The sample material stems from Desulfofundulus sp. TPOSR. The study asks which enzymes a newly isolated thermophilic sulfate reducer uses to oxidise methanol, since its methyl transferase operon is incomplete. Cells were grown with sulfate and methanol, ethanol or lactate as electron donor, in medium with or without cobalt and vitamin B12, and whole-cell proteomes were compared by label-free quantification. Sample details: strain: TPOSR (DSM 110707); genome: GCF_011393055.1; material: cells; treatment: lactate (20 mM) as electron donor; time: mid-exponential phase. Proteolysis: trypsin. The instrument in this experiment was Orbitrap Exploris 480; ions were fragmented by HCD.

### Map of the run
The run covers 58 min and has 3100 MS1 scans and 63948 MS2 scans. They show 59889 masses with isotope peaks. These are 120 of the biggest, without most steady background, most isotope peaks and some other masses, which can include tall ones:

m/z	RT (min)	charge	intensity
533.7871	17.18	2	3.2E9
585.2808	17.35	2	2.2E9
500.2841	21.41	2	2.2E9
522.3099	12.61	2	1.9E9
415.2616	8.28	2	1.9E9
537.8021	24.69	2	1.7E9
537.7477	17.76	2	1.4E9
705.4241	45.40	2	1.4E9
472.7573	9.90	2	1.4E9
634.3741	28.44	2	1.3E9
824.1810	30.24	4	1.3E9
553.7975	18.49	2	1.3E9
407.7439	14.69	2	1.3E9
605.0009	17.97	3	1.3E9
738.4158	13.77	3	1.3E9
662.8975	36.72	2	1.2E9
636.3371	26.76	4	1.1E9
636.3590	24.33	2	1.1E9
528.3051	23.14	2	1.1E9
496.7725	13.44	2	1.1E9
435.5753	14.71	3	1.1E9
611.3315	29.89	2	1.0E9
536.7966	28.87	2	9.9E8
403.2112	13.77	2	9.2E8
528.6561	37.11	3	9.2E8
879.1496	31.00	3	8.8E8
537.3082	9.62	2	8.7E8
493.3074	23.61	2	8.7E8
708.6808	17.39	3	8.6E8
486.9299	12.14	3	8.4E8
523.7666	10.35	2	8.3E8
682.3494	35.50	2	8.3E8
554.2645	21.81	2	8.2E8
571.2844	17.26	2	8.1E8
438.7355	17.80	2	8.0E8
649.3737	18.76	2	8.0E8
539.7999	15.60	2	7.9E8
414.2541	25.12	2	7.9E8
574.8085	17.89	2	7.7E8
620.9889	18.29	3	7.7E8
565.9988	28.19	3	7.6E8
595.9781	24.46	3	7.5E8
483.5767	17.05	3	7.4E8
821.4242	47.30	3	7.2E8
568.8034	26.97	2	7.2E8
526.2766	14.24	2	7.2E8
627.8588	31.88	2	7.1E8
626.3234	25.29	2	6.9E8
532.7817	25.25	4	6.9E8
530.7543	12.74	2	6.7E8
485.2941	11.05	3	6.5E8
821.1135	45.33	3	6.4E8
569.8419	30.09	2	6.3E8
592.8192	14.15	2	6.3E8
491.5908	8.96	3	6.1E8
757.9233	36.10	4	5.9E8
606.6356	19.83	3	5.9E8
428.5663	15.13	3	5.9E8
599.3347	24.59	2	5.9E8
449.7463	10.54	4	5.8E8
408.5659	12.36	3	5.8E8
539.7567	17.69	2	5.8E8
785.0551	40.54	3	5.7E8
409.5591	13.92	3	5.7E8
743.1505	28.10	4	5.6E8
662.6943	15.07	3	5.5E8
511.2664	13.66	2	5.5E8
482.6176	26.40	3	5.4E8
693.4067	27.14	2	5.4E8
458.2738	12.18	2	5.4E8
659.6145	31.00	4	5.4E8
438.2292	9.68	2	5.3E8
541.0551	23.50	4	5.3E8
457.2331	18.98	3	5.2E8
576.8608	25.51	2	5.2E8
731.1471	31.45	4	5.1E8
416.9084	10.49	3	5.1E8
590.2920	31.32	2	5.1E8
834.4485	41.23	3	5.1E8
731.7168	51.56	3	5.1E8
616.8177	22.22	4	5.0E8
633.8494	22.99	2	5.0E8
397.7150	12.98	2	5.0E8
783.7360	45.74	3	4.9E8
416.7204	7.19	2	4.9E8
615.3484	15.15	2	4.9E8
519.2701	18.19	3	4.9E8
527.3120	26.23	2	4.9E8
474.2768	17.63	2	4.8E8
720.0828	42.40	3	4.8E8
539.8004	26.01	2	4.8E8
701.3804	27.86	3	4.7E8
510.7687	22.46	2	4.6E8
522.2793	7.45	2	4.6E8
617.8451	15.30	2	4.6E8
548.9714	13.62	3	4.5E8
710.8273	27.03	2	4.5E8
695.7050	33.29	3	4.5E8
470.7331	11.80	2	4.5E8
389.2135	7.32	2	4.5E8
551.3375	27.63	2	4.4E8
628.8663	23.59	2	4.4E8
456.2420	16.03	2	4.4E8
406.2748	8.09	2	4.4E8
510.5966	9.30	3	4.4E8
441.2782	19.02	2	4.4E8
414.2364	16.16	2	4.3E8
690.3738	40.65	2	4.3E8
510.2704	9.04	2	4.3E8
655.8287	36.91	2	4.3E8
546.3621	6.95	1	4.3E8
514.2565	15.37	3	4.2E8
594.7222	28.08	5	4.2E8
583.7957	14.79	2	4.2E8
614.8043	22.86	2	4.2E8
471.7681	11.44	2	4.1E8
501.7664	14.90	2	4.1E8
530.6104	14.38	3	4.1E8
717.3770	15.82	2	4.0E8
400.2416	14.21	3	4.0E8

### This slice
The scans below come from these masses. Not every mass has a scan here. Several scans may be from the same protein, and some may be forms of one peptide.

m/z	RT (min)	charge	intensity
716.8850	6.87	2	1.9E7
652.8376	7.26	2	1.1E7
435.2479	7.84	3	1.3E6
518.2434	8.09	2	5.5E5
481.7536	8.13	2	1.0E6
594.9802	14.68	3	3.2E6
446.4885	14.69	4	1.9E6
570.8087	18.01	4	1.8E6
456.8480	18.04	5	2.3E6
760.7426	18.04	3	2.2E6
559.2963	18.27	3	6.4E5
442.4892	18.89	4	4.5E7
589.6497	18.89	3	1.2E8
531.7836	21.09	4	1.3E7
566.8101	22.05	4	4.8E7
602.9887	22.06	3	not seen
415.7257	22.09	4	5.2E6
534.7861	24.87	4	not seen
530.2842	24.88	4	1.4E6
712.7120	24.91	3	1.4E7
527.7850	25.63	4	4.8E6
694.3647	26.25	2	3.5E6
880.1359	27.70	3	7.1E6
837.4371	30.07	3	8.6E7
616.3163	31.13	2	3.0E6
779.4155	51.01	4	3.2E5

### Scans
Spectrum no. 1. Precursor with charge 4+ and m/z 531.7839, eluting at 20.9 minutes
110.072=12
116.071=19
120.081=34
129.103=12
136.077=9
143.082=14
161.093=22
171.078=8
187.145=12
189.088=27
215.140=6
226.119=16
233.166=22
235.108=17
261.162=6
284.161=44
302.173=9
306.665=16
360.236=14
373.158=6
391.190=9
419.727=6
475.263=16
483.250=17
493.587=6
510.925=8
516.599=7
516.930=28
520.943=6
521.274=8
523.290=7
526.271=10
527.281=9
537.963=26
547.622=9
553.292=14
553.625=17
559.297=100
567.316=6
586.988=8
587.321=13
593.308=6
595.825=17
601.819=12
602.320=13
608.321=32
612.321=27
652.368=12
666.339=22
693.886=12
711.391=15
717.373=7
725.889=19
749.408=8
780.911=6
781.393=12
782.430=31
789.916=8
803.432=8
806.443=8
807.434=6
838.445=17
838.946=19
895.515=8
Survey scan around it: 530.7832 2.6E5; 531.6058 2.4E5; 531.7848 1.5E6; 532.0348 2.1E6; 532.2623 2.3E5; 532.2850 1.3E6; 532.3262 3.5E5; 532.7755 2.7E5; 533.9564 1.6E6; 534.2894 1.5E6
Proposed sequence: STIFPQM(+15.99)IGHTLAVHDGRK
Match confidence: low, 50%
Other possibilities: STIFPQM(+15.99)IGHTIAVHDGRK - low, 50%
The I/L forms fit the peaks equally well.
Fragment assignments under the best match:
ion	m/z
y_15+++	559.297
b_3-H2O+	284.161
immonium F	120.081
y_16+++	608.321
y_7+	782.430
y_5+	612.321
b_2+	189.088
a_2+	161.093
int IF-CO	233.166
y_15++ 13C	838.946
y_13++	725.889
y_11++	595.825
y_15++	838.445
y_4+	475.263
int PQ	226.119
y_5++	306.665
y_6+	711.391
y_3+	360.236
y_14-NH3++	781.393
y_13-CH4SO++	693.886
y_12++	652.368
y_1-H2O+	129.103
immonium H	110.072
int TI-CO	187.145
p-H2O++++	527.281
b_3+	302.173
y_8+	895.515
b_2-H2O+	171.078
y_14++	789.916
y_15-CH4SO++	806.443
y_13-NH3++	717.373
int IF	261.162
int PQM(+15.99)	373.158
y_10++	567.316
int TI	215.140
y_14-H2O++	780.911

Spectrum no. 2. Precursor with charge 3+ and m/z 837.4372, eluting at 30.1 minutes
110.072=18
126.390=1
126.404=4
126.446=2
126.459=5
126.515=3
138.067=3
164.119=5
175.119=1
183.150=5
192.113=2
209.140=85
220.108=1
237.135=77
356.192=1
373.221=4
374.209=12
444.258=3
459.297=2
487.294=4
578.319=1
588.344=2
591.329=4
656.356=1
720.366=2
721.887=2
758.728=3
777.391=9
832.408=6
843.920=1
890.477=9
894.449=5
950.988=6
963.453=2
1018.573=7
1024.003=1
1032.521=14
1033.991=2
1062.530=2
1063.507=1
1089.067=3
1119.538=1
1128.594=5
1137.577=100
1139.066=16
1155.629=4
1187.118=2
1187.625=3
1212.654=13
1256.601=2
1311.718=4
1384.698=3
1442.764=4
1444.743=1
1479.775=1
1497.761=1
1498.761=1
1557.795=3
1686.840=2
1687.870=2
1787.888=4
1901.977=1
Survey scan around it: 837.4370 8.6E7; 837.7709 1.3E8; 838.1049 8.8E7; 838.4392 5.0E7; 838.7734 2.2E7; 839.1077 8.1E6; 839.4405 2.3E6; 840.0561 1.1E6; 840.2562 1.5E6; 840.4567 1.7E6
Proposed sequence: HVPIYITEDMVGHKLGEFAPTR
Match confidence: high, 99%
Other possibilities: none found
Fragment assignments:
ion	m/z
y_20++	1137.577
a_2+	209.140
b_2+	237.135
immonium H	110.072
y_18++	1032.521
y_11+	1212.654
int PIY	374.209
y_8+	890.477
y_7+	777.391
y_9+	1018.573
y_17++	950.988
y_16++	894.449
y_20-H2O++	1128.594
y_10+	1155.629
y_3+	373.221
y_16+	1787.888
y_5+	591.329
y_12+	1311.718
y_13+	1442.764
int PIYI	487.294
y_20+++	758.728
y_19++	1089.067
y_21++ 13C	1187.625
y_14+	1557.795
y_4+	444.258
y_13++	721.887
y_15+	1686.840
int PIYIT	588.344
y_21++	1187.118
y_6+	720.366
y_1+	175.119
b_17-H2O+	1901.977
y_15++	843.920
y_18-NH3++	1024.003
y_3-NH3+	356.192
y_10++	578.319
y_12++	656.356

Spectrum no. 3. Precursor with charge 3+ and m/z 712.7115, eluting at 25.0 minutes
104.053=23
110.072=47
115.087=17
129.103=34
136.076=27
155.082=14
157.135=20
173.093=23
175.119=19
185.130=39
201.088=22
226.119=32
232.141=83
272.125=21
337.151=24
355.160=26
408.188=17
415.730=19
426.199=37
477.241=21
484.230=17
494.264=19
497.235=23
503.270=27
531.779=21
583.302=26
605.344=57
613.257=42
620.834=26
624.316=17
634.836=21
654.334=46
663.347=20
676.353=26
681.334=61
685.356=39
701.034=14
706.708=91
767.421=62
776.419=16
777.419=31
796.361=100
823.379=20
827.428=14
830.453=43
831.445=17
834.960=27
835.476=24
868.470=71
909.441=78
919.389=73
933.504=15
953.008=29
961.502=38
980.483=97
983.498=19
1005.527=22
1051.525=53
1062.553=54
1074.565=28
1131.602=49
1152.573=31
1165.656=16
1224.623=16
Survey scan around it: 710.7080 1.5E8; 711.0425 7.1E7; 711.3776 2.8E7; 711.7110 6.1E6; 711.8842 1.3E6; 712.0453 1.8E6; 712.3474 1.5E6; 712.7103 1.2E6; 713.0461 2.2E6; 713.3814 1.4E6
Proposed sequence: RSTIFPQMIGHTLAVHDGR
Match confidence: low, 50%
Other possibilities: RSTIFPQMIGHTIAVHDGR - low, 50%
The I/L forms fit the peaks equally well.
Fragment assignments under the best match:
ion	m/z
p-H2O+++	706.708
y_2+	232.141
y_8+	868.470
y_7+	767.421
b_5+	605.344
y_10+	1062.553
b_10+	1131.602
immonium H	110.072
y_6+	654.334
b_7+	830.453
b_12++	685.356
int LA	185.130
b_8+	961.502
int PQ	226.119
b_14++	777.419
b_17++	953.008
y_9++	503.270
b_12-H2O++	676.353
y_5+	583.302
immonium M	104.053
y_9+	1005.527
b_11++	634.836
y_10++	531.779
int LA-CO	157.135
y_1+	175.119
b_7++	415.730
y_9-H2O++	494.264
y_4+	484.230
a_8+	933.504
Probably mixed in: EAATAALDGFSGTGR (2+, m/z 712.35): b_2+ 201.088, b_3+ 272.125, y_5+ 477.241, y_6+ 624.316, y_7+ 681.334, y_8+ 796.361, y_9+ 909.441, y_10+ 980.483, y_11+ 1051.525, y_12+ 1152.573

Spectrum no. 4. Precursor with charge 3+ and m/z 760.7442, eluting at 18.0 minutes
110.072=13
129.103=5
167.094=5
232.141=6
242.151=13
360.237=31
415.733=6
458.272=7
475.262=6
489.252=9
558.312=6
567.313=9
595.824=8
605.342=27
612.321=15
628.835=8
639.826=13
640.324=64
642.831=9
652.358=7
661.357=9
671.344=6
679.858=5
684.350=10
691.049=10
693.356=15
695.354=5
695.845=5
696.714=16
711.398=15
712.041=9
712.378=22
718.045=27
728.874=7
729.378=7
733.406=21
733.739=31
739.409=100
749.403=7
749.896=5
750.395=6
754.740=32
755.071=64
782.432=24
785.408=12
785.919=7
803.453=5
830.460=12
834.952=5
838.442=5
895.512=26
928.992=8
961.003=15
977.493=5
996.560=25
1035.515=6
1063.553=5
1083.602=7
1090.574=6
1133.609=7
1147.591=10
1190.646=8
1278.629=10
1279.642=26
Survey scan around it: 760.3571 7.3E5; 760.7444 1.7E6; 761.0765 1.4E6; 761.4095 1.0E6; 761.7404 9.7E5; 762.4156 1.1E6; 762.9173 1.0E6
Proposed sequence: RSTIFPQM(+15.99)IGHTLAVHDGRK
Match confidence: low, 50%
Other possibilities: RSTIFPQM(+15.99)IGHTIAVHDGRK - low, 50%
The I/L forms fit the peaks equally well.
Fragment assignments under the best match:
ion	m/z
p-CH4SO+++	739.409
p-NH3+++	755.071
p-H2O+++	754.740
y_3+	360.237
b_5+	605.342
y_8+	895.512
y_9+	996.560
y_7+	782.432
b_17++	961.003
b_12++	693.356
y_5+	612.321
y_6+	711.398
immonium H	110.072
b_14++	785.408
b_7+	830.460
b_10+	1147.591
b_12-H2O++	684.350
y_10++	567.313
b_11++	642.831
b_8++	489.252
y_11++	595.824
y_11+	1190.646
y_12++	652.358
b_4+	458.272
b_10-CH4SO+	1083.602
y_10+	1133.609
b_9+	1090.574
y_4+	475.262
b_7++	415.733
b_13++ 13C	750.395
y_10-H2O++	558.312
y_1-H2O+	129.103
b_13++	749.896
b_8+	977.493
b_15++	834.952
y_15++	838.442

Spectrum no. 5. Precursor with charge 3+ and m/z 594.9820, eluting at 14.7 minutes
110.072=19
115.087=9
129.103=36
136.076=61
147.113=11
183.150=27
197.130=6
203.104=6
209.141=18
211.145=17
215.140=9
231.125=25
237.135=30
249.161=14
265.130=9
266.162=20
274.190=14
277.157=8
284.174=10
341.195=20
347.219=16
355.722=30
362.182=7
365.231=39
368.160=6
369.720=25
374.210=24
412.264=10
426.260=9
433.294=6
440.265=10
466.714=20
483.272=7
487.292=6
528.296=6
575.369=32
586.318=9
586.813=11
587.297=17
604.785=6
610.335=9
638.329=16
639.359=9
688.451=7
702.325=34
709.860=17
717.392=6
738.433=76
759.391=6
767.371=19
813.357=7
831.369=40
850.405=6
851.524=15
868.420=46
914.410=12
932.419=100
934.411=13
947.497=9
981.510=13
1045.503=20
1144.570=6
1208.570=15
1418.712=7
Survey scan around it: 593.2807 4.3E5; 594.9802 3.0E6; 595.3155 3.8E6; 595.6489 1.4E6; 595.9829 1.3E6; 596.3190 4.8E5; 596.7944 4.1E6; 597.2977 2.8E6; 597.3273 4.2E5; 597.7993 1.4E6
Proposed sequence: KHVPIYITEDM(+15.99)VGHK
Match confidence: high, 99%
Other possibilities: none found
Fragment assignments:
ion	m/z
y_8+	932.419
b_6+	738.433
immonium Y	136.076
y_8-CH4SO+	868.420
y_7+	831.369
b_3+	365.231
y_1-H2O+	129.103
y_6+	702.325
b_5+	575.369
int HV	237.135
int PI-CO	183.150
b_6++	369.720
int PIY	374.210
b_2+	266.162
y_3+	341.195
y_9+	1045.503
y_8++	466.714
y_7-CH4SO+	767.371
immonium H	110.072
int HV-CO	209.141
int PI	211.145
y_12++	709.860
y_5+	587.297
b_3-H2O+	347.219
y_6-CH4SO+	638.329
b_7+	851.524
y_10+	1208.570
int IY-CO	249.161
y_9-CH4SO+	981.510
y_8-H2O+	914.410
y_1+	147.113
y_2+	284.174
y_4+	440.265
int IT	215.140
b_7++	426.260
int IY	277.157
y_7-H2O+	813.357
y_12+	1418.712
y_13++	759.391
y_10-CH4SO+	1144.570
int PIYI	487.292
y_10++	604.785
int VP	197.130

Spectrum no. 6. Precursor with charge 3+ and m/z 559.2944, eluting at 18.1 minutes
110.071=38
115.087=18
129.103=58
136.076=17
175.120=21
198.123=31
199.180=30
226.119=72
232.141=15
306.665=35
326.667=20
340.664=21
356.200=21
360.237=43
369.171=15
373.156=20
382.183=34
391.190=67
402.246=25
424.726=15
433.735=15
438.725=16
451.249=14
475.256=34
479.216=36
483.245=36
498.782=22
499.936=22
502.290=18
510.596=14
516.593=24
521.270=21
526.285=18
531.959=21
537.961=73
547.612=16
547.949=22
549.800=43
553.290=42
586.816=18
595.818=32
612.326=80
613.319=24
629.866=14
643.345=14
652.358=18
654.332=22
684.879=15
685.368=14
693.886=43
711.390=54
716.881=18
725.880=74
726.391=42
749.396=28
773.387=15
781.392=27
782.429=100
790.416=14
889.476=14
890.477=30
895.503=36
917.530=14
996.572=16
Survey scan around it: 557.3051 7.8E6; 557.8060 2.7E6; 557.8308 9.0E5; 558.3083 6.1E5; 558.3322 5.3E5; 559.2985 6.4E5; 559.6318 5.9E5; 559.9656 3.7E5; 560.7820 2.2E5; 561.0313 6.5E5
Proposed sequence: PQM(+15.99)IGHTLAVHDGRK
Match confidence: low, 50%
Other possibilities: PQM(+15.99)IGHTIAVHDGRK - low, 50%
The I/L forms fit the peaks equally well.
Fragment assignments under the best match:
ion	m/z
y_7+	782.429
y_5+	612.326
y_13++	725.880
p-CH4SO+++	537.961
b_2+	226.119
b_7++	391.190
y_1-H2O+	129.103
y_6+	711.390
y_3+	360.237
y_13-CH4SO++	693.886
p-H2O+++	553.290
immonium H	110.071
b_9++	483.245
y_8+	895.503
y_5++	306.665
b_7-H2O++	382.183
y_4+	475.256
y_11++	595.818
a_2+	198.123
y_14-NH3++	781.392
y_9++	498.782
y_6++	356.200
b_6++	340.664
b_3+	373.156
y_11-H2O++	586.816
y_12++	652.358
y_13-H2O++	716.881
y_9+	996.572
b_8-H2O++	438.725

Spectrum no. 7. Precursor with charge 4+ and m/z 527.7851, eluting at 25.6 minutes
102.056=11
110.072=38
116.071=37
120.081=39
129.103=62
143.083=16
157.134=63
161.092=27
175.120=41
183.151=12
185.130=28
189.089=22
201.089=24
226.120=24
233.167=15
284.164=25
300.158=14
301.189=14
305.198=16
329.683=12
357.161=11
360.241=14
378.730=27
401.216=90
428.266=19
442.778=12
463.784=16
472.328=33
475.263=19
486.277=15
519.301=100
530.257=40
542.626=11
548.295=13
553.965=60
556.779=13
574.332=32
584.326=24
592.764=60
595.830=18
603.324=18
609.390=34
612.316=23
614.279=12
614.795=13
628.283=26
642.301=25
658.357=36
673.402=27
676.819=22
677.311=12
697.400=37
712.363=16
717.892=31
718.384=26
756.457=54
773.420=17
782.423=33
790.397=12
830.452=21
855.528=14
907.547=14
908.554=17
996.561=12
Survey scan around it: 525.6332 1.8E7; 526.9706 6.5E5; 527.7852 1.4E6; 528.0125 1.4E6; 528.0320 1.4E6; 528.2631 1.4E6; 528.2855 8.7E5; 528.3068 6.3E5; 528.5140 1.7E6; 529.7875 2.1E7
Proposed sequence: STIFPQMIGHTLAVHDGRK
Match confidence: low, 50%
Other possibilities: STIFPQMIGHTIAVHDGRK - low, 50%
The I/L forms fit the peaks equally well.
Fragment assignments under the best match:
ion	m/z
y_1-H2O+	129.103
y_15+++	553.965
immonium F	120.081
immonium H	110.072
y_7+	782.423
y_13++	717.892
a_2+	161.092
b_3-H2O+	284.164
y_5+	612.316
b_2+	189.089
y_15++	830.452
y_4+	475.263
y_11++	595.830
int IFPQ	486.277
y_3+	360.241
b_10++	556.779
y_9+	996.561
int PQM	357.161

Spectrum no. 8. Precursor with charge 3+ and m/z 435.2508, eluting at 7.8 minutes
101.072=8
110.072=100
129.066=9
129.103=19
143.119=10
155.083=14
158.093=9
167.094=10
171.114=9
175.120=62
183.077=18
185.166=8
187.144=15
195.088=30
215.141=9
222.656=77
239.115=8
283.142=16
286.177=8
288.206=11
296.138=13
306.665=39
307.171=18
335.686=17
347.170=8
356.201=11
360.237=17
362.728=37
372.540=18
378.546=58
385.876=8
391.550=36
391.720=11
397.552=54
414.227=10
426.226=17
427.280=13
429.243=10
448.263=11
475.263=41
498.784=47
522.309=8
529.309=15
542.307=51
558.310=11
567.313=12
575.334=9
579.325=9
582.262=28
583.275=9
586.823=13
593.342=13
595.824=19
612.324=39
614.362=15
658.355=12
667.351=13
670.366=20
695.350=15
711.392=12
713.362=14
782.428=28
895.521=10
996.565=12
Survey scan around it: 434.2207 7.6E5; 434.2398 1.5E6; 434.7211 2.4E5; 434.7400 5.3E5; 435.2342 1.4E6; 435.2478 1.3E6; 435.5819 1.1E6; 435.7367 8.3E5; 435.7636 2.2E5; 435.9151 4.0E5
Proposed sequence: IGHTLAVHDGRK
Match confidence: low, 45%
Other possibilities: IGHTIAVHDGRK - low, 45%
The I/L forms fit the peaks equally well.
Fragment assignments under the best match:
ion	m/z
immonium H	110.072
y_10+++	378.546
y_11+++	397.552
y_9++	498.784
y_4+	475.263
y_5+	612.324
y_5++	306.665
y_7+	782.428
y_1-H2O+	129.103
y_11++	595.824
y_3+	360.237
b_6+	593.342
y_11-H2O++	586.823
int GHT	296.138
y_6+	711.392
y_9+	996.565
y_10++	567.313
y_6++	356.201
y_8++	448.263
y_7++	391.720
y_10-H2O++	558.310
y_8+	895.521
p-H2O+++	429.243
a_2+	143.119
b_2+	171.114
b_6-H2O+	575.334
b_5+	522.309
int TLA	286.177

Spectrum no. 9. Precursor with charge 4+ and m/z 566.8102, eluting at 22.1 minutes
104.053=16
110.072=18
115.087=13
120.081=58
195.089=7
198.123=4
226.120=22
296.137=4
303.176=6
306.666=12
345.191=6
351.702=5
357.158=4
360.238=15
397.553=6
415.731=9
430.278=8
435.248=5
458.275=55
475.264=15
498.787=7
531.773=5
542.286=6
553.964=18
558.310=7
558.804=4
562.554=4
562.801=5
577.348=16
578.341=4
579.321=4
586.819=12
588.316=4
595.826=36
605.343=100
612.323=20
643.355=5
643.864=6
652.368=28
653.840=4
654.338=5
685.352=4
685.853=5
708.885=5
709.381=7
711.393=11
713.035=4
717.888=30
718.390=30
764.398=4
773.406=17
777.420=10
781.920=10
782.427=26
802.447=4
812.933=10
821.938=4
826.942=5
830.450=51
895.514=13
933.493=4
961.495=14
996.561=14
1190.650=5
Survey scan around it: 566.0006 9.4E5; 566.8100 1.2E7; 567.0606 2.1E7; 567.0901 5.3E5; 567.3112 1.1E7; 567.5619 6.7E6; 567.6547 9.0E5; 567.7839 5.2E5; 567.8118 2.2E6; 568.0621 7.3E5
Proposed sequence: RSTIFPQMIGHTLAVHDGRK
Match confidence: low, 50%
Other possibilities: RSTIFPQMIGHTIAVHDGRK - low, 50%
The I/L forms fit the peaks equally well.
Fragment assignments under the best match:
ion	m/z
b_5+	605.343
immonium F	120.081
b_4+	458.275
b_7+	830.450
y_11++	595.826
y_13++ 13C	718.390
y_13++	717.888
y_12++	652.368
y_7+	782.427
int PQ	226.120
y_5+	612.323
y_15+++	553.964
immonium H	110.072
y_14-NH3++	773.406
a_5+	577.348
immonium M	104.053
y_4+	475.264
y_3+	360.238
b_8+	961.495
y_9+	996.561
y_8+	895.514
y_5++	306.666
y_11-H2O++	586.819
y_6+	711.393
y_14++	781.920
b_14++	777.420
b_7++	415.731
a_4+	430.278
y_13-NH3++	709.381
y_9++	498.787
int GH	195.089
y_10-H2O++	558.310
y_11+++	397.553
b_3+	345.191
b_5++	303.176
p-NH3++++ 13C	562.801
b_6++	351.702
y_12+++	435.248
b_12++ 13C	685.853
y_11+	1190.650
y_13-H2O++	708.885
y_15-NH3++	821.938
int GHT	296.137
p-NH3++++	562.554
int PQ-CO	198.123
int PQM	357.158
b_5-NH3+	588.316
b_12++	685.352
y_10-NH3++	558.804

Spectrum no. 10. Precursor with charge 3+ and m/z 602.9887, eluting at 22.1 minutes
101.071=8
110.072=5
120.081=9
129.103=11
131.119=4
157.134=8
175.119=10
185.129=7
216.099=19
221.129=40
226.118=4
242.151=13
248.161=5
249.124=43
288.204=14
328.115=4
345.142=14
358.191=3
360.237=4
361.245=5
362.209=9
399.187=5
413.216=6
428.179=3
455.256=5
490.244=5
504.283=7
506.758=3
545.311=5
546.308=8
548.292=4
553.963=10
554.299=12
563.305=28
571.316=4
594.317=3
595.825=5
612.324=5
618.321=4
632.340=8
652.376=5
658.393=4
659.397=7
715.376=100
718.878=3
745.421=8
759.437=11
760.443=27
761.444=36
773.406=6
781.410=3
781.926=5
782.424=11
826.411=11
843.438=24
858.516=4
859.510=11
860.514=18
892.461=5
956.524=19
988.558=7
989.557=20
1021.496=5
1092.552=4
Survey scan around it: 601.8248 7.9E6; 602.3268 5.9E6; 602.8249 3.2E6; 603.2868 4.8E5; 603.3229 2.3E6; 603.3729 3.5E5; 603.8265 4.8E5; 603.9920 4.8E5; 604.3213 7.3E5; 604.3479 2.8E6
Proposed sequence: FPQMIGHTLAVHDGRK
Match confidence: low, 40%
Other possibilities: FPQMIGHTIAVHDGRK - low, 40%
The I/L forms fit the peaks equally well.
Fragment assignments under the best match:
ion	m/z
y_15+++ 13C	554.299
y_1-H2O+	129.103
y_7+	782.424
y_15+++	553.963
immonium F	120.081
immonium Q	101.071
y_14-NH3++	773.406
immonium H	110.072
y_11++	595.825
y_5+	612.324
y_12++	652.376
y_14++	781.926
y_3+	360.237
y_5-H2O+	594.317

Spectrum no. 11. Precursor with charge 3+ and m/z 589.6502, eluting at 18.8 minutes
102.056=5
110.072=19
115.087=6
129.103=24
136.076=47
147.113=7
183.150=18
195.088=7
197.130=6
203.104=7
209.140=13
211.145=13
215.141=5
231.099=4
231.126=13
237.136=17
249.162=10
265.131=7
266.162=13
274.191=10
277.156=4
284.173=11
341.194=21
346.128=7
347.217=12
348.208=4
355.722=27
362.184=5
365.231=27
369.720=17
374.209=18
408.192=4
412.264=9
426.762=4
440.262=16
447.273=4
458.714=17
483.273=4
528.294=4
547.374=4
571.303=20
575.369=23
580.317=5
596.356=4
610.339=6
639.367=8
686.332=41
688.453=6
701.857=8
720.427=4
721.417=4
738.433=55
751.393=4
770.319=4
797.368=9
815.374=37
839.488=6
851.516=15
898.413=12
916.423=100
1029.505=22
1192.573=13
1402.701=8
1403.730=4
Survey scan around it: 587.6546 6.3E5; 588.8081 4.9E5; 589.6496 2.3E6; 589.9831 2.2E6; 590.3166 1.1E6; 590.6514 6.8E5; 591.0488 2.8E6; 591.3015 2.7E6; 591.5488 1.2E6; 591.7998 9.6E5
Against scan 5, this peptide measures about 16.00 Da lighter. Recurring here: scan 5's b_5+, b_6+, b_6++, b_7+, y_1+, y_2+, y_3+ and y_4+. Moved by the same mass, divided by the ion's charge: scan 5's y_5+ to 571.303, y_6+ to 686.332, y_7+ to 815.374, y_8+ to 916.423, y_8++ to 458.714.
Proposed sequence: KHVPIYITEDMVGHK
Match confidence: high, 99%
Other possibilities: none found
Fragment assignments:
ion	m/z
y_8+	916.423
b_6+	738.433
immonium Y	136.076
y_6+	686.332
y_7+	815.374
b_3+	365.231
y_1-H2O+	129.103
b_5+	575.369
y_9+	1029.505
y_3+	341.194
y_5+	571.303
immonium H	110.072
int PI-CO	183.150
int PIY	374.209
b_6++	369.720
int HV	237.136
y_8++	458.714
y_4+	440.262
b_7+	851.516
y_10+	1192.573
b_2+	266.162
int HV-CO	209.140
int PI	211.145
y_8-H2O+	898.413
b_3-H2O+	347.217
y_2+	284.173
int IY-CO	249.162
y_7-H2O+	797.368
y_12+	1402.701
y_12++	701.857
int GH	195.088
y_1+	147.113
int TE-CO	203.104
int TED	346.128
int VP	197.130
immonium E	102.056
int IT	215.141
int IY	277.156
int HVPI	447.273
b_3-NH3+	348.208
b_6-H2O+	720.427
int TE	231.099
y_7++	408.192
y_13++	751.393
a_5+	547.374

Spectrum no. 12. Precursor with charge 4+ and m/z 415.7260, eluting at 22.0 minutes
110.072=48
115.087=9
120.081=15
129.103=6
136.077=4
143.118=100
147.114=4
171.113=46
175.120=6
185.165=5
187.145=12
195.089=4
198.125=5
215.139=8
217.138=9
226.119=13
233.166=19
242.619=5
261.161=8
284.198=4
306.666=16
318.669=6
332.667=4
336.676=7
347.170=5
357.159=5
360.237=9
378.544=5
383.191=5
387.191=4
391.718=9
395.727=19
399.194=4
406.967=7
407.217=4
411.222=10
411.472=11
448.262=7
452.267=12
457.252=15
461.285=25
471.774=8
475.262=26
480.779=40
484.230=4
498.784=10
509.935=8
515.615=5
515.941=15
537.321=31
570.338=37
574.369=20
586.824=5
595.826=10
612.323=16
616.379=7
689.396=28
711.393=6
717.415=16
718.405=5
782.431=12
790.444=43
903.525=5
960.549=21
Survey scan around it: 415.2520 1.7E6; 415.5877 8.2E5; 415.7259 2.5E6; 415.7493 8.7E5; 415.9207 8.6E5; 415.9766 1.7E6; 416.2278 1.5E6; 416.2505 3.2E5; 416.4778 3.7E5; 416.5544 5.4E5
Proposed sequence: PQMIGHTLAVHDGRK
Match confidence: low, 50%
Other possibilities: PQMIGHTIAVHDGRK - low, 50%
The I/L forms fit the peaks equally well.
Fragment assignments under the best match:
ion	m/z
immonium H	110.072
y_4+	475.262
y_5++	306.666
y_5+	612.323
y_4-H2O+	457.252
b_2+	226.119
y_7+	782.431
p-NH3++++	411.472
p-H2O++++	411.222
y_11++	595.826
y_9++	498.784
y_7++	391.718
y_3+	360.237
y_8++	448.262
y_6+	711.393
y_1-H2O+	129.103
y_11-H2O++	586.824
b_7++	383.191
b_3+	357.159
a_2+	198.125
y_10+++	378.544
int LAV	284.198
y_1+	147.114
b_6++	332.667

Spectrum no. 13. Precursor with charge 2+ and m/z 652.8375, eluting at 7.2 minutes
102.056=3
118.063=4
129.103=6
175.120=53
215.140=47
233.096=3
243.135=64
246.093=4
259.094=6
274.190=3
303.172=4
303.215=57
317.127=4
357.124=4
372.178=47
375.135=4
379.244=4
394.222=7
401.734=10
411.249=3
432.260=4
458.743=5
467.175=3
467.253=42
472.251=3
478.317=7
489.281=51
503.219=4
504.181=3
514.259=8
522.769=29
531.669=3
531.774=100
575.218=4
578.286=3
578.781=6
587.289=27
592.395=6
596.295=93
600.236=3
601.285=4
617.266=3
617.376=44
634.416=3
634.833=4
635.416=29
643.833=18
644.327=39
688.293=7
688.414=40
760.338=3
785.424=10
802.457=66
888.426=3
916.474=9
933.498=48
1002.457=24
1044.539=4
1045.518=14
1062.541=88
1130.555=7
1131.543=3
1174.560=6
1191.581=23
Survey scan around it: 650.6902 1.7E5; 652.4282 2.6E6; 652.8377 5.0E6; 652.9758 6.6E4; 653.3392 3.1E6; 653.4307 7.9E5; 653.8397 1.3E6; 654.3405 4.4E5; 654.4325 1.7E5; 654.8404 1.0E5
Proposed sequence: IEEMNAKGEKR
Match confidence: high, 99%
Other possibilities: none found
Fragment assignments:
ion	m/z
y_9++	531.774
y_10++	596.295
y_9+	1062.541
y_7+	802.457
b_2+	243.135
y_2+	303.215
y_1+	175.120
y_4+	489.281
y_8+	933.498
b_3+	372.178
a_2+	215.140
y_5+	617.376
y_8++	467.253
y_6+	688.414
p-NH3++	644.327
y_9-H2O++	522.769
y_10-H2O++	587.289
b_9+	1002.457
y_10+	1191.581
p-H2O++	643.833
y_9-NH3+	1045.518
y_7-NH3+	785.424
y_7++	401.734
y_8-NH3+	916.474
b_6+	688.293
b_10+	1130.555
y_10-NH3+	1174.560
int EE	259.094
y_8-NH3++	458.743
y_9-H2O+	1044.539
int EMN-H2O	357.124
b_4+	503.219
int MNA	317.127
int EMN	375.135
y_3+	432.260
int MN	246.093
y_4-NH3+	472.251
immonium E	102.056
int EEMN	504.181
b_5+	617.266
b_5-NH3+	600.236

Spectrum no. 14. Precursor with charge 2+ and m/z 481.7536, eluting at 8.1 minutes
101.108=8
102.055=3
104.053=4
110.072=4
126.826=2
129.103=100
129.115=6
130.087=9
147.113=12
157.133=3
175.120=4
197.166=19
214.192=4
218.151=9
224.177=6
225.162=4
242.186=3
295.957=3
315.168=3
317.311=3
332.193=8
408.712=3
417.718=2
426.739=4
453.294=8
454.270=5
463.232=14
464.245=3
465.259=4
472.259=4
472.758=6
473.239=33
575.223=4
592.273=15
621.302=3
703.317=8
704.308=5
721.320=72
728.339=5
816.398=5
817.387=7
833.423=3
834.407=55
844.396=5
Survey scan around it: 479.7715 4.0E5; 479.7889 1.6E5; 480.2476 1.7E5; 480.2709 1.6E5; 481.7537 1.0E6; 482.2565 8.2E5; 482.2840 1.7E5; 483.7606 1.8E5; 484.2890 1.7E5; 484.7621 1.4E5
Proposed sequence: KIEEMNAK
Match confidence: high, 99%
Other possibilities: none found
Fragment assignments:
ion	m/z
y_1-H2O+	129.103
y_6+	721.320
y_7+	834.407
p-NH3++	473.239
y_5+	592.273
y_4+	463.232
y_1+	147.113
y_2+	218.151
y_1-NH3+	130.087
y_3+	332.193
y_6-H2O+	703.317
a_1+	101.108
y_7-NH3+	817.387
b_2-H2O+	224.177
b_7+	816.398
b_6-NH3+	728.339
a_2+	214.192
immonium M	104.053
b_2-NH3+	225.162
b_2+	242.186
y_3-NH3+	315.168
immonium E	102.055

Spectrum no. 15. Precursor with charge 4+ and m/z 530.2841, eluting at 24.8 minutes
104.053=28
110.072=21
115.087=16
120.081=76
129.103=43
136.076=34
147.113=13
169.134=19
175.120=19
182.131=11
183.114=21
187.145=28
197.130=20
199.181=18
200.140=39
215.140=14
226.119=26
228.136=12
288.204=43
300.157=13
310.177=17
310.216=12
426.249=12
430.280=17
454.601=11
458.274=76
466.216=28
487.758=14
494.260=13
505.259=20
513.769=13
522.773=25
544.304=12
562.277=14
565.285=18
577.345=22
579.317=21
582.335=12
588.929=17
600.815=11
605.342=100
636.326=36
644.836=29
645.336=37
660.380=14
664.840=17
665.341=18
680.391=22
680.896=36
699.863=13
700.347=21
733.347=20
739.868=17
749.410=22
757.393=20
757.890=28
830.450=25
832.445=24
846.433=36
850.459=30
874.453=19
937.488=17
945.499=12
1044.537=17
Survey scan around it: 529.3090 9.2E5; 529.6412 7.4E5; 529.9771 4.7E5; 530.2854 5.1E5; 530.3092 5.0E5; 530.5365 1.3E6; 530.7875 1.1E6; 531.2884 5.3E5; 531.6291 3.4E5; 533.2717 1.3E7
Proposed sequence: RSTIFPQMIGHTLAVHD(-18.01)GR
Match confidence: low, 45%
Other possibilities: RSTIFPQMIGHTIAVHD(-18.01)GR - low, 45%
The I/L forms fit the peaks equally well.
Fragment assignments under the best match:
ion	m/z
b_5+	605.342
immonium F	120.081
b_4+	458.274
y_12++ 13C	645.336
y_6+	636.326
y_8+	850.459
y_12++	644.836
y_4+	466.216
int TI-CO	187.145
y_14++ 13C	757.890
immonium M	104.053
int PQ	226.119
y_10++	522.773
b_7+	830.450
y_8-H2O+	832.445
y_7+	749.410
a_5+	577.345
immonium H	110.072
y_13-NH3++	700.347
y_11++	579.317
y_14+++	505.259
y_14++	757.393
int TI-H2O	197.130
y_1+	175.120
y_5+	565.285
a_4+	430.280
y_10+	1044.537
int TI	215.140
y_9++	494.260
y_13-H2O++	699.863
y_10-H2O++	513.769

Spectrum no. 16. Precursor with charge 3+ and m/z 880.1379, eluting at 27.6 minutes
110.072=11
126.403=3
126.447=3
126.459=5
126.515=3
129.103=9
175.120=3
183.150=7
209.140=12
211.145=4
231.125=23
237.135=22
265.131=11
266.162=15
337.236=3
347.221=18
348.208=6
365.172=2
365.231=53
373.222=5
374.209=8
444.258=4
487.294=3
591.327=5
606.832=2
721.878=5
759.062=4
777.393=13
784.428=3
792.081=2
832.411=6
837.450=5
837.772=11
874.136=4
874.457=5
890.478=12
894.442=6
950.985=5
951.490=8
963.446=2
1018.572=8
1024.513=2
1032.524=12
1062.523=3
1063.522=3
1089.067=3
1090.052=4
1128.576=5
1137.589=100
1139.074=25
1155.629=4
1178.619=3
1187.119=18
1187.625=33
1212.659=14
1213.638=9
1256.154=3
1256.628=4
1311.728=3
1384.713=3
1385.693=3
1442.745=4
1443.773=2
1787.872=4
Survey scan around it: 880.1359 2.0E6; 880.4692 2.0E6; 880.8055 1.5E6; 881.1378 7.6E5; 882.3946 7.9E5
Relative to scan 2, this peptide measures about 128.10 Da heavier. Shared peaks include that scan's y_13++, y_16+, y_16++, y_17++, y_18++, y_19++, y_20++ and y_21++. Moved by the same mass: that scan's b_2+ to 365.231 (b_3+ here).
Proposed sequence: KHVPIYITEDMVGHKLGEFAPTR
Match confidence: high, 99%
Other possibilities: none found
Fragment assignments:
ion	m/z
y_20++	1137.589
b_3+	365.231
y_21++ 13C	1187.625
int HV	237.135
b_3-H2O+	347.221
y_21++	1187.119
b_2+	266.162
y_11+	1212.659
y_7+	777.393
int HV-CO	209.140
y_8+	890.478
y_18++	1032.524
immonium H	110.072
b_17-NH3++	951.490
y_9+	1018.572
int PIY	374.209
int PI-CO	183.150
b_3-NH3+	348.208
y_16++	894.442
y_13++	721.878
y_17++	950.985
y_5+	591.327
y_20-H2O++	1128.576
y_3+	373.222
p-NH3+++	874.457
y_10+	1155.629
y_4+	444.258
int PI	211.145
p-H2O+++	874.136
y_13+	1442.745
y_16+	1787.872
int PIYI	487.294
y_19++	1089.067
y_1+	175.120
y_12+	1311.728
a_3+	337.236
b_10-H2O+	1178.619
y_11++	606.832

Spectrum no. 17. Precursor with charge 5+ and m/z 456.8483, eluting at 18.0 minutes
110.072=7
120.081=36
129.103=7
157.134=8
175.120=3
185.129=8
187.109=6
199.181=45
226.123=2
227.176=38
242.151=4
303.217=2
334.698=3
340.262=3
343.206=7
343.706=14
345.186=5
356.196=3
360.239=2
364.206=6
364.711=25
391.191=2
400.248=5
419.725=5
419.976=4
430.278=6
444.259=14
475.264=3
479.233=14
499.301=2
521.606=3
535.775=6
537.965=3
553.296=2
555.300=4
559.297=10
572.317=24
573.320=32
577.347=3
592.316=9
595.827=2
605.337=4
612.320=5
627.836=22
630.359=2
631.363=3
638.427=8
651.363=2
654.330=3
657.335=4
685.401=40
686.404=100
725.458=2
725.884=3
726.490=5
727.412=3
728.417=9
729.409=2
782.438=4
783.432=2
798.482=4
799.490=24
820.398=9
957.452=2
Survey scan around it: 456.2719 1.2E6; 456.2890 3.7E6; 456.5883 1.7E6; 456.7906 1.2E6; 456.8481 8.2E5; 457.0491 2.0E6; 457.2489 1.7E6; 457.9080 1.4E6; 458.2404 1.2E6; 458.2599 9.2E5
Proposed sequence: RSTIFPQM(+15.99)IGHTLAVHDGRK
Match confidence: low, 45%
Other possibilities: RSTIFPQM(+15.99)IGHTIAVHDGRK - low, 45%
The I/L forms fit the peaks equally well.
Fragment assignments under the best match:
ion	m/z
immonium F	120.081
y_15+++	559.297
immonium H	110.072
y_3-NH3+	343.206
y_1-H2O+	129.103
b_3+	345.186
y_5+	612.320
y_7+	782.438
b_5+	605.337
y_6++	356.196
y_4+	475.264
y_13++	725.884
a_5+	577.347
y_3+	360.239
y_2+	303.217
y_11++	595.827

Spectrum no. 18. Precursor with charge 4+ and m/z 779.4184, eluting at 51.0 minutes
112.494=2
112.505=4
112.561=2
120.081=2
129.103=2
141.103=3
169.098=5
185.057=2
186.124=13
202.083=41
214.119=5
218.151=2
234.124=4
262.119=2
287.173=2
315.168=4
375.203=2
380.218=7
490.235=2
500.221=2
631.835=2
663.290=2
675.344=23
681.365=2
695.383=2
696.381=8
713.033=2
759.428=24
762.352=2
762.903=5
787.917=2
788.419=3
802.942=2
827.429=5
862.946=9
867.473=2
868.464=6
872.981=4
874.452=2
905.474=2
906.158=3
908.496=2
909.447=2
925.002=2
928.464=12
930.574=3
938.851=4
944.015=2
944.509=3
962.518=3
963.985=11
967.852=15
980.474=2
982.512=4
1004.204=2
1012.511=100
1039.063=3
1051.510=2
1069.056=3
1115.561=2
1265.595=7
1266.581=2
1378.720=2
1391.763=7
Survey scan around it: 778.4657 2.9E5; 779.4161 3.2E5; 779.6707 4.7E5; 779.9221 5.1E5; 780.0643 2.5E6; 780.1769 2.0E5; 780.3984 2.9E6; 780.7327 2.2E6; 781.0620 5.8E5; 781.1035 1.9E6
Proposed sequence: NVSVDIMREALAAGINAFGENRVQELVAK
Match confidence: fairly high, 90%
Other possibilities: none found
Fragment assignments:
ion	m/z
y_27+++	967.852
a_2+	186.124
b_2+	214.119
y_16++	872.981
y_26+++	938.851
y_14++ 13C	788.419
y_18++ 13C	944.509
y_17++	908.496
immonium F	120.081
y_24+++	867.473
y_2+	218.151
b_10+	1115.561
y_14++	787.917
y_1-H2O+	129.103
y_12++	695.383
y_18++	944.015

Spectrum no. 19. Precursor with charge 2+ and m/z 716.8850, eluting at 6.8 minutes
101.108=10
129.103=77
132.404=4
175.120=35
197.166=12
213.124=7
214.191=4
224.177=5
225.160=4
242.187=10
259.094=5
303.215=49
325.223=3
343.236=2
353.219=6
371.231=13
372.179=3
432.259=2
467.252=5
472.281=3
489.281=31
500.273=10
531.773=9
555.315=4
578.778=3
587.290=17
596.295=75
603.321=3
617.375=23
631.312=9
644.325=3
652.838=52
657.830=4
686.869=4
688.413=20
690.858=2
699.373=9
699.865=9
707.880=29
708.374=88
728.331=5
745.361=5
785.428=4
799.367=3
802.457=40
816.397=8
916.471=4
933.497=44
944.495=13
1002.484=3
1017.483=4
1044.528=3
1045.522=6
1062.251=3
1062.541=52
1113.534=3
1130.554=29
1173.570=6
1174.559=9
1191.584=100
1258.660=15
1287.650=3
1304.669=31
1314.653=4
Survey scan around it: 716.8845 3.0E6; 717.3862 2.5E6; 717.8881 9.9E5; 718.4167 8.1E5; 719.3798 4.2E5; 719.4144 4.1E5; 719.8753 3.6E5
Compared with scan 13, this peptide measures about 128.10 Da heavier. Shared peaks include scan 13's y_6+, y_7+, y_8+, y_8++, y_9+, y_9++, y_10+ and y_10++. Shifted by that mass: scan 13's b_2+ to 371.231 (b_3+ here), b_3+ to 500.273 (b_4+ here), b_4+ to 631.312 (b_5+ here), b_5+ to 745.361 (b_6+ here), b_6+ to 816.397 (b_7+ here).
Proposed sequence: KIEEMNAKGEKR
Match confidence: high, 99%
Other possibilities: none found
Fragment assignments:
ion	m/z
y_10+	1191.584
p-NH3++	708.374
y_10++	596.295
y_9+	1062.541
y_11++	652.838
y_2+	303.215
y_8+	933.497
y_7+	802.457
y_1+	175.120
y_11+	1304.669
y_4+	489.281
p-H2O++	707.880
b_10+	1130.554
y_5+	617.375
y_6+	688.413
y_10-H2O++	587.290
b_11+	1258.660
b_8+	944.495
b_3+	371.231
b_2+	242.187
a_1+	101.108
b_4+	500.273
y_9++	531.773
y_10-NH3+	1174.559
b_5+	631.312
b_7+	816.397
y_9-NH3+	1045.522
y_10-H2O+	1173.570
b_3-H2O+	353.219
y_8++	467.252
b_6-NH3+	728.331
b_2-H2O+	224.177
b_6+	745.361
int EE	259.094
a_2+	214.191
y_7-NH3+	785.428
b_2-NH3+	225.160
y_8-NH3+	916.471
y_11-NH3++	644.325
int IEE	372.179
b_10-NH3+	1113.534
a_4+	472.281
b_7-NH3+	799.367
y_9-H2O+	1044.528
y_11-NH3+	1287.650
a_5+	603.321
y_3+	432.259
a_3+	343.236

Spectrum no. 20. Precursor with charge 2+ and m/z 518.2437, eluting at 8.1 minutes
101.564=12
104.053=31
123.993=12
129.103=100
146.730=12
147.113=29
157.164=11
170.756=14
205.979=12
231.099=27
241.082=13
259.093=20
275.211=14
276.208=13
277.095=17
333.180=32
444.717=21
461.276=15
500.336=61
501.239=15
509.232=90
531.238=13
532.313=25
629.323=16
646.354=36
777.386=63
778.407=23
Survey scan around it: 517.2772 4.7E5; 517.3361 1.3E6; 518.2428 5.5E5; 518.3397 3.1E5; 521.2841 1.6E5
Proposed sequence: EEMNAKGEK
Match confidence: high, 99%
Other possibilities: none found
Fragment assignments:
ion	m/z
y_1-H2O+	129.103
p-H2O++	509.232
y_7+	777.386
y_6+	646.354
y_3+	333.180
immonium M	104.053
y_1+	147.113
a_2+	231.099
y_5+	532.313
y_8-H2O++	444.717
b_2+	259.093
y_6-NH3+	629.323
y_4+	461.276
b_2-H2O+	241.082

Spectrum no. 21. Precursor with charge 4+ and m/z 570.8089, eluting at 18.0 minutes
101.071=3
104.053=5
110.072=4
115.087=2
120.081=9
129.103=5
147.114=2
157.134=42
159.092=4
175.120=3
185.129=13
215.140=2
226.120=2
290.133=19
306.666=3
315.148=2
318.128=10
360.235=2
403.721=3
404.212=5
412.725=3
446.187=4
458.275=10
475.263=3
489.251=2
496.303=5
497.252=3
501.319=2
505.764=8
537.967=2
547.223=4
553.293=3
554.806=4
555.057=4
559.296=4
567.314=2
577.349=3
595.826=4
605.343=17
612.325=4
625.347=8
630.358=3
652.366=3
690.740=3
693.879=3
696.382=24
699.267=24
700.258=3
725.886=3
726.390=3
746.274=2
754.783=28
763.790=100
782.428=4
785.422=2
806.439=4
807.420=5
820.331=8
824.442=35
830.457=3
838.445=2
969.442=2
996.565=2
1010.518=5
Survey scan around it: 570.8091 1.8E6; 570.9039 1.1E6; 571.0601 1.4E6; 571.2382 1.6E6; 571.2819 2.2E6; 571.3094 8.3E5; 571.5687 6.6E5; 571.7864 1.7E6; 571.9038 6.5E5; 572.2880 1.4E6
Proposed sequence: RSTIFPQM(+15.99)IGHTLAVHDGRK
Match confidence: low, 50%
Other possibilities: RSTIFPQM(+15.99)IGHTIAVHDGRK - low, 50%
The I/L forms fit the peaks equally well.
Fragment assignments under the best match:
ion	m/z
b_5+	605.343
b_4+	458.275
immonium F	120.081
immonium M	104.053
y_1-H2O+	129.103
y_18-NH3++	1010.518
y_11++	595.826
y_15-CH4SO++	806.439
p-CH4SO++++	554.806
y_4+++	159.092
p-CH4SO++++ 13C	555.057
y_15+++	559.296
y_7+	782.428
y_5+	612.325
immonium H	110.072
y_4+	475.263
y_5++	306.666
immonium Q	101.071
y_13++ 13C	726.390
a_5+	577.349
y_13++	725.886
b_7+	830.457
y_12++	652.366
y_3+	360.235
y_15++	838.445
b_8++	489.251
y_9+	996.565
b_14++	785.422
y_10++	567.314
y_1+	147.114
Probably mixed in: MWQAEAHIR (2+, m/z 571.28): y_1+ 175.120, b_2+ 318.128, b_3+ 446.187, y_4+ 496.303, y_5+ 625.347, y_6+ 696.382, y_7+ 824.442

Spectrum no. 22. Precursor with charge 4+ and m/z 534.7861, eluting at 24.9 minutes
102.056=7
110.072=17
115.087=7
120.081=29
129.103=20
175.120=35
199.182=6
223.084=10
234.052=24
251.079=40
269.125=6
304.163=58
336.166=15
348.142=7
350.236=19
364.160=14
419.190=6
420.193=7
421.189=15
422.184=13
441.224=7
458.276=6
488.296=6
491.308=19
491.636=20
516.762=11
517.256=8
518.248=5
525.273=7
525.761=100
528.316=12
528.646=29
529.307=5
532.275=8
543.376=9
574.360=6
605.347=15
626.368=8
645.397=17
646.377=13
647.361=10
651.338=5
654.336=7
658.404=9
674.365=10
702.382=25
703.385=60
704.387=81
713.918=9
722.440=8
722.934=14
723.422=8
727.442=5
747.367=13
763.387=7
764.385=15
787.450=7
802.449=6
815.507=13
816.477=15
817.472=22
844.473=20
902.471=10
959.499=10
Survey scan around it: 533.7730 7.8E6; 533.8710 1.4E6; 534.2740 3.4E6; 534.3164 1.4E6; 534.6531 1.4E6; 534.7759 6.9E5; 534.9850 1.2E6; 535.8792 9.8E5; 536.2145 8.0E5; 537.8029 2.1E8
Proposed sequence: RSTIFPQMIGHTLAVHDGR
Match confidence: low, 45%
Other possibilities: RSTIFPQMIGHTIAVHDGR - low, 45%
The I/L forms fit the peaks equally well.
Fragment assignments under the best match:
ion	m/z
y_1+	175.120
immonium F	120.081
immonium H	110.072
b_5+	605.347
y_6+	654.336
b_4+	458.276

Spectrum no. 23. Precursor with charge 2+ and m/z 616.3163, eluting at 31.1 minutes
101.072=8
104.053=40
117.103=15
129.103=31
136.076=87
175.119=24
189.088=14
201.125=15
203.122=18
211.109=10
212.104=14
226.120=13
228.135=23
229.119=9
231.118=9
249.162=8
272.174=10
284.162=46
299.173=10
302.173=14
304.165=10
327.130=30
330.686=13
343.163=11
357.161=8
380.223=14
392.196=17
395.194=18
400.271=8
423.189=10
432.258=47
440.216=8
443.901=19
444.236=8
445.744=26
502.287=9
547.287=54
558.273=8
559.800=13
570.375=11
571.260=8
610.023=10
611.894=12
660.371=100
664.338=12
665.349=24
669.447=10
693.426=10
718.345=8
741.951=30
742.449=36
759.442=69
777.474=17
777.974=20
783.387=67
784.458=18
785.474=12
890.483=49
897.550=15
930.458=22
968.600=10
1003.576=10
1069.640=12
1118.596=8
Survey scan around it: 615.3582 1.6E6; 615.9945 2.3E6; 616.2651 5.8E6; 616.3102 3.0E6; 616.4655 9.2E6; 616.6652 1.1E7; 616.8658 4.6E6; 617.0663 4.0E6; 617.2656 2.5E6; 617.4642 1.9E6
Proposed sequence: STIFPQMIGHT
Match confidence: low, 55%
Other possibilities: none found
Fragment assignments:
ion	m/z
y_7+	783.387
b_3-H2O+	284.162
immonium M	104.053
y_8+	930.458
y_7++	392.196
b_2+	189.088
b_3+	302.173
immonium Q	101.072
y_5+	558.273

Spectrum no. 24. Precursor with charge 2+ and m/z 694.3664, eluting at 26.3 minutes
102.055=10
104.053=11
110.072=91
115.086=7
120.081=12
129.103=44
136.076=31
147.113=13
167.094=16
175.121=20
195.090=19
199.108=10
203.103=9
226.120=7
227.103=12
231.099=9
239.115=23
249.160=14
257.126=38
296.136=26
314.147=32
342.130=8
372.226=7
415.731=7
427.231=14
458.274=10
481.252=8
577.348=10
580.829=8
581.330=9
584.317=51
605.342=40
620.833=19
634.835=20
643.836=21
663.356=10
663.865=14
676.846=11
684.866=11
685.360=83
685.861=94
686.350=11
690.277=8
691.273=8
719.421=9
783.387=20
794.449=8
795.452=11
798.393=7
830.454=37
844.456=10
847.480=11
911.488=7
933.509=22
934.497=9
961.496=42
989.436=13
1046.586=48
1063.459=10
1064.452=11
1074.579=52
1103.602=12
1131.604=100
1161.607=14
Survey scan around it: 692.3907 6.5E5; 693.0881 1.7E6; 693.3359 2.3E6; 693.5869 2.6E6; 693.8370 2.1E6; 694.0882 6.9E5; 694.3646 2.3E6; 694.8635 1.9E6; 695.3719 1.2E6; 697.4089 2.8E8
Proposed sequence: RSTIFPQMIGHT
Match confidence: high, 99%
Other possibilities: none found
Fragment assignments:
ion	m/z
b_10+	1131.604
p-H2O++ 13C	685.861
immonium H	110.072
p-H2O++	685.360
b_9+	1074.579
a_9+	1046.586
b_8+	961.496
b_5+	605.342
y_2+	257.126
b_7+	830.454
y_3+	314.147
y_3-H2O+	296.136
y_2-H2O+	239.115
y_7+	783.387
b_11++	634.835
int GH	195.090
int GH-CO	167.094
y_4+	427.231
a_10+	1103.602
immonium F	120.081
immonium M	104.053
a_5+	577.348
y_1-H2O+	102.055
b_4+	458.274
b_8++	481.252
b_7++	415.731
int PQ	226.120

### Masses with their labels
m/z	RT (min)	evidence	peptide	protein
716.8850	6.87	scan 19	KIEEMNAKGEKR	rpsS
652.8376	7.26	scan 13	IEEMNAKGEKR	rpsS
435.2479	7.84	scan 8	IGHTLAVHDGRK (I or L uncertain)	rpsS
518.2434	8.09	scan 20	EEMNAKGEK	rpsS
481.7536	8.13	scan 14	KIEEMNAK	rpsS
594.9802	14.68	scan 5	KHVPIYITEDM(+15.99)VGHK	rpsS
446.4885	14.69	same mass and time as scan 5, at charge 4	KHVPIYITEDM(+15.99)VGHK	rpsS
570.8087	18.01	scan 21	RSTIFPQM(+15.99)IGHTLAVHDGRK (I or L uncertain)	rpsS
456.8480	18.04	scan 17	RSTIFPQM(+15.99)IGHTLAVHDGRK (I or L uncertain)	rpsS
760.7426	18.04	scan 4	RSTIFPQM(+15.99)IGHTLAVHDGRK (I or L uncertain)	rpsS
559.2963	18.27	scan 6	PQM(+15.99)IGHTLAVHDGRK (I or L uncertain)	rpsS
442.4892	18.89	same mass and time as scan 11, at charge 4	KHVPIYITEDMVGHK	rpsS
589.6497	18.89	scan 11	KHVPIYITEDMVGHK	rpsS
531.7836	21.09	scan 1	STIFPQM(+15.99)IGHTLAVHDGRK (I or L uncertain)	rpsS
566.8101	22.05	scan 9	RSTIFPQMIGHTLAVHDGRK (I or L uncertain)	rpsS
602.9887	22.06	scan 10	FPQMIGHTLAVHDGRK (only a guess)	rpsS, if the peptide is right
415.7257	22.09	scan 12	PQMIGHTLAVHDGRK (I or L uncertain)	rpsS
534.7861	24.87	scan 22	RSTIFPQMIGHTLAVHDGR (I or L uncertain)	rpsS
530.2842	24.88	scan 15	RSTIFPQMIGHTLAVHD(-18.01)GR (I or L uncertain)	rpsS
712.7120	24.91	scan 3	RSTIFPQMIGHTLAVHDGR (I or L uncertain)	rpsS
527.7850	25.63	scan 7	STIFPQMIGHTLAVHDGRK (I or L uncertain)	rpsS
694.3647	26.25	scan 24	RSTIFPQMIGHT	rpsS
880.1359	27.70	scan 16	KHVPIYITEDMVGHKLGEFAPTR	rpsS
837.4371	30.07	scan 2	HVPIYITEDMVGHKLGEFAPTR	rpsS
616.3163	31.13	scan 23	STIFPQMIGHT (uncertain)	rpsS, if the peptide is right
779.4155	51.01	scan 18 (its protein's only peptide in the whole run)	NVSVDIMREALAAGINAFGENRVQELVAK	Pyridoxal phosphate homeostasis protein (A0A1M6CFQ8) (rests on one peptide)

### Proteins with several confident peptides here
- Scans 1, 2, 3, 4, 5, 6, 7, 8, 9, 11, 12, 13, 14, 15, 16, 17, 19, 20, 21, 22 and 24: 13 peptides of Small ribosomal subunit protein uS19 (rpsS, A0A1M6G877, Desulfofundulus thermosubterraneus). These scans cover residues 18-29 and 37-78 of its 94 residues. Scans 10 and 23 may belong here too.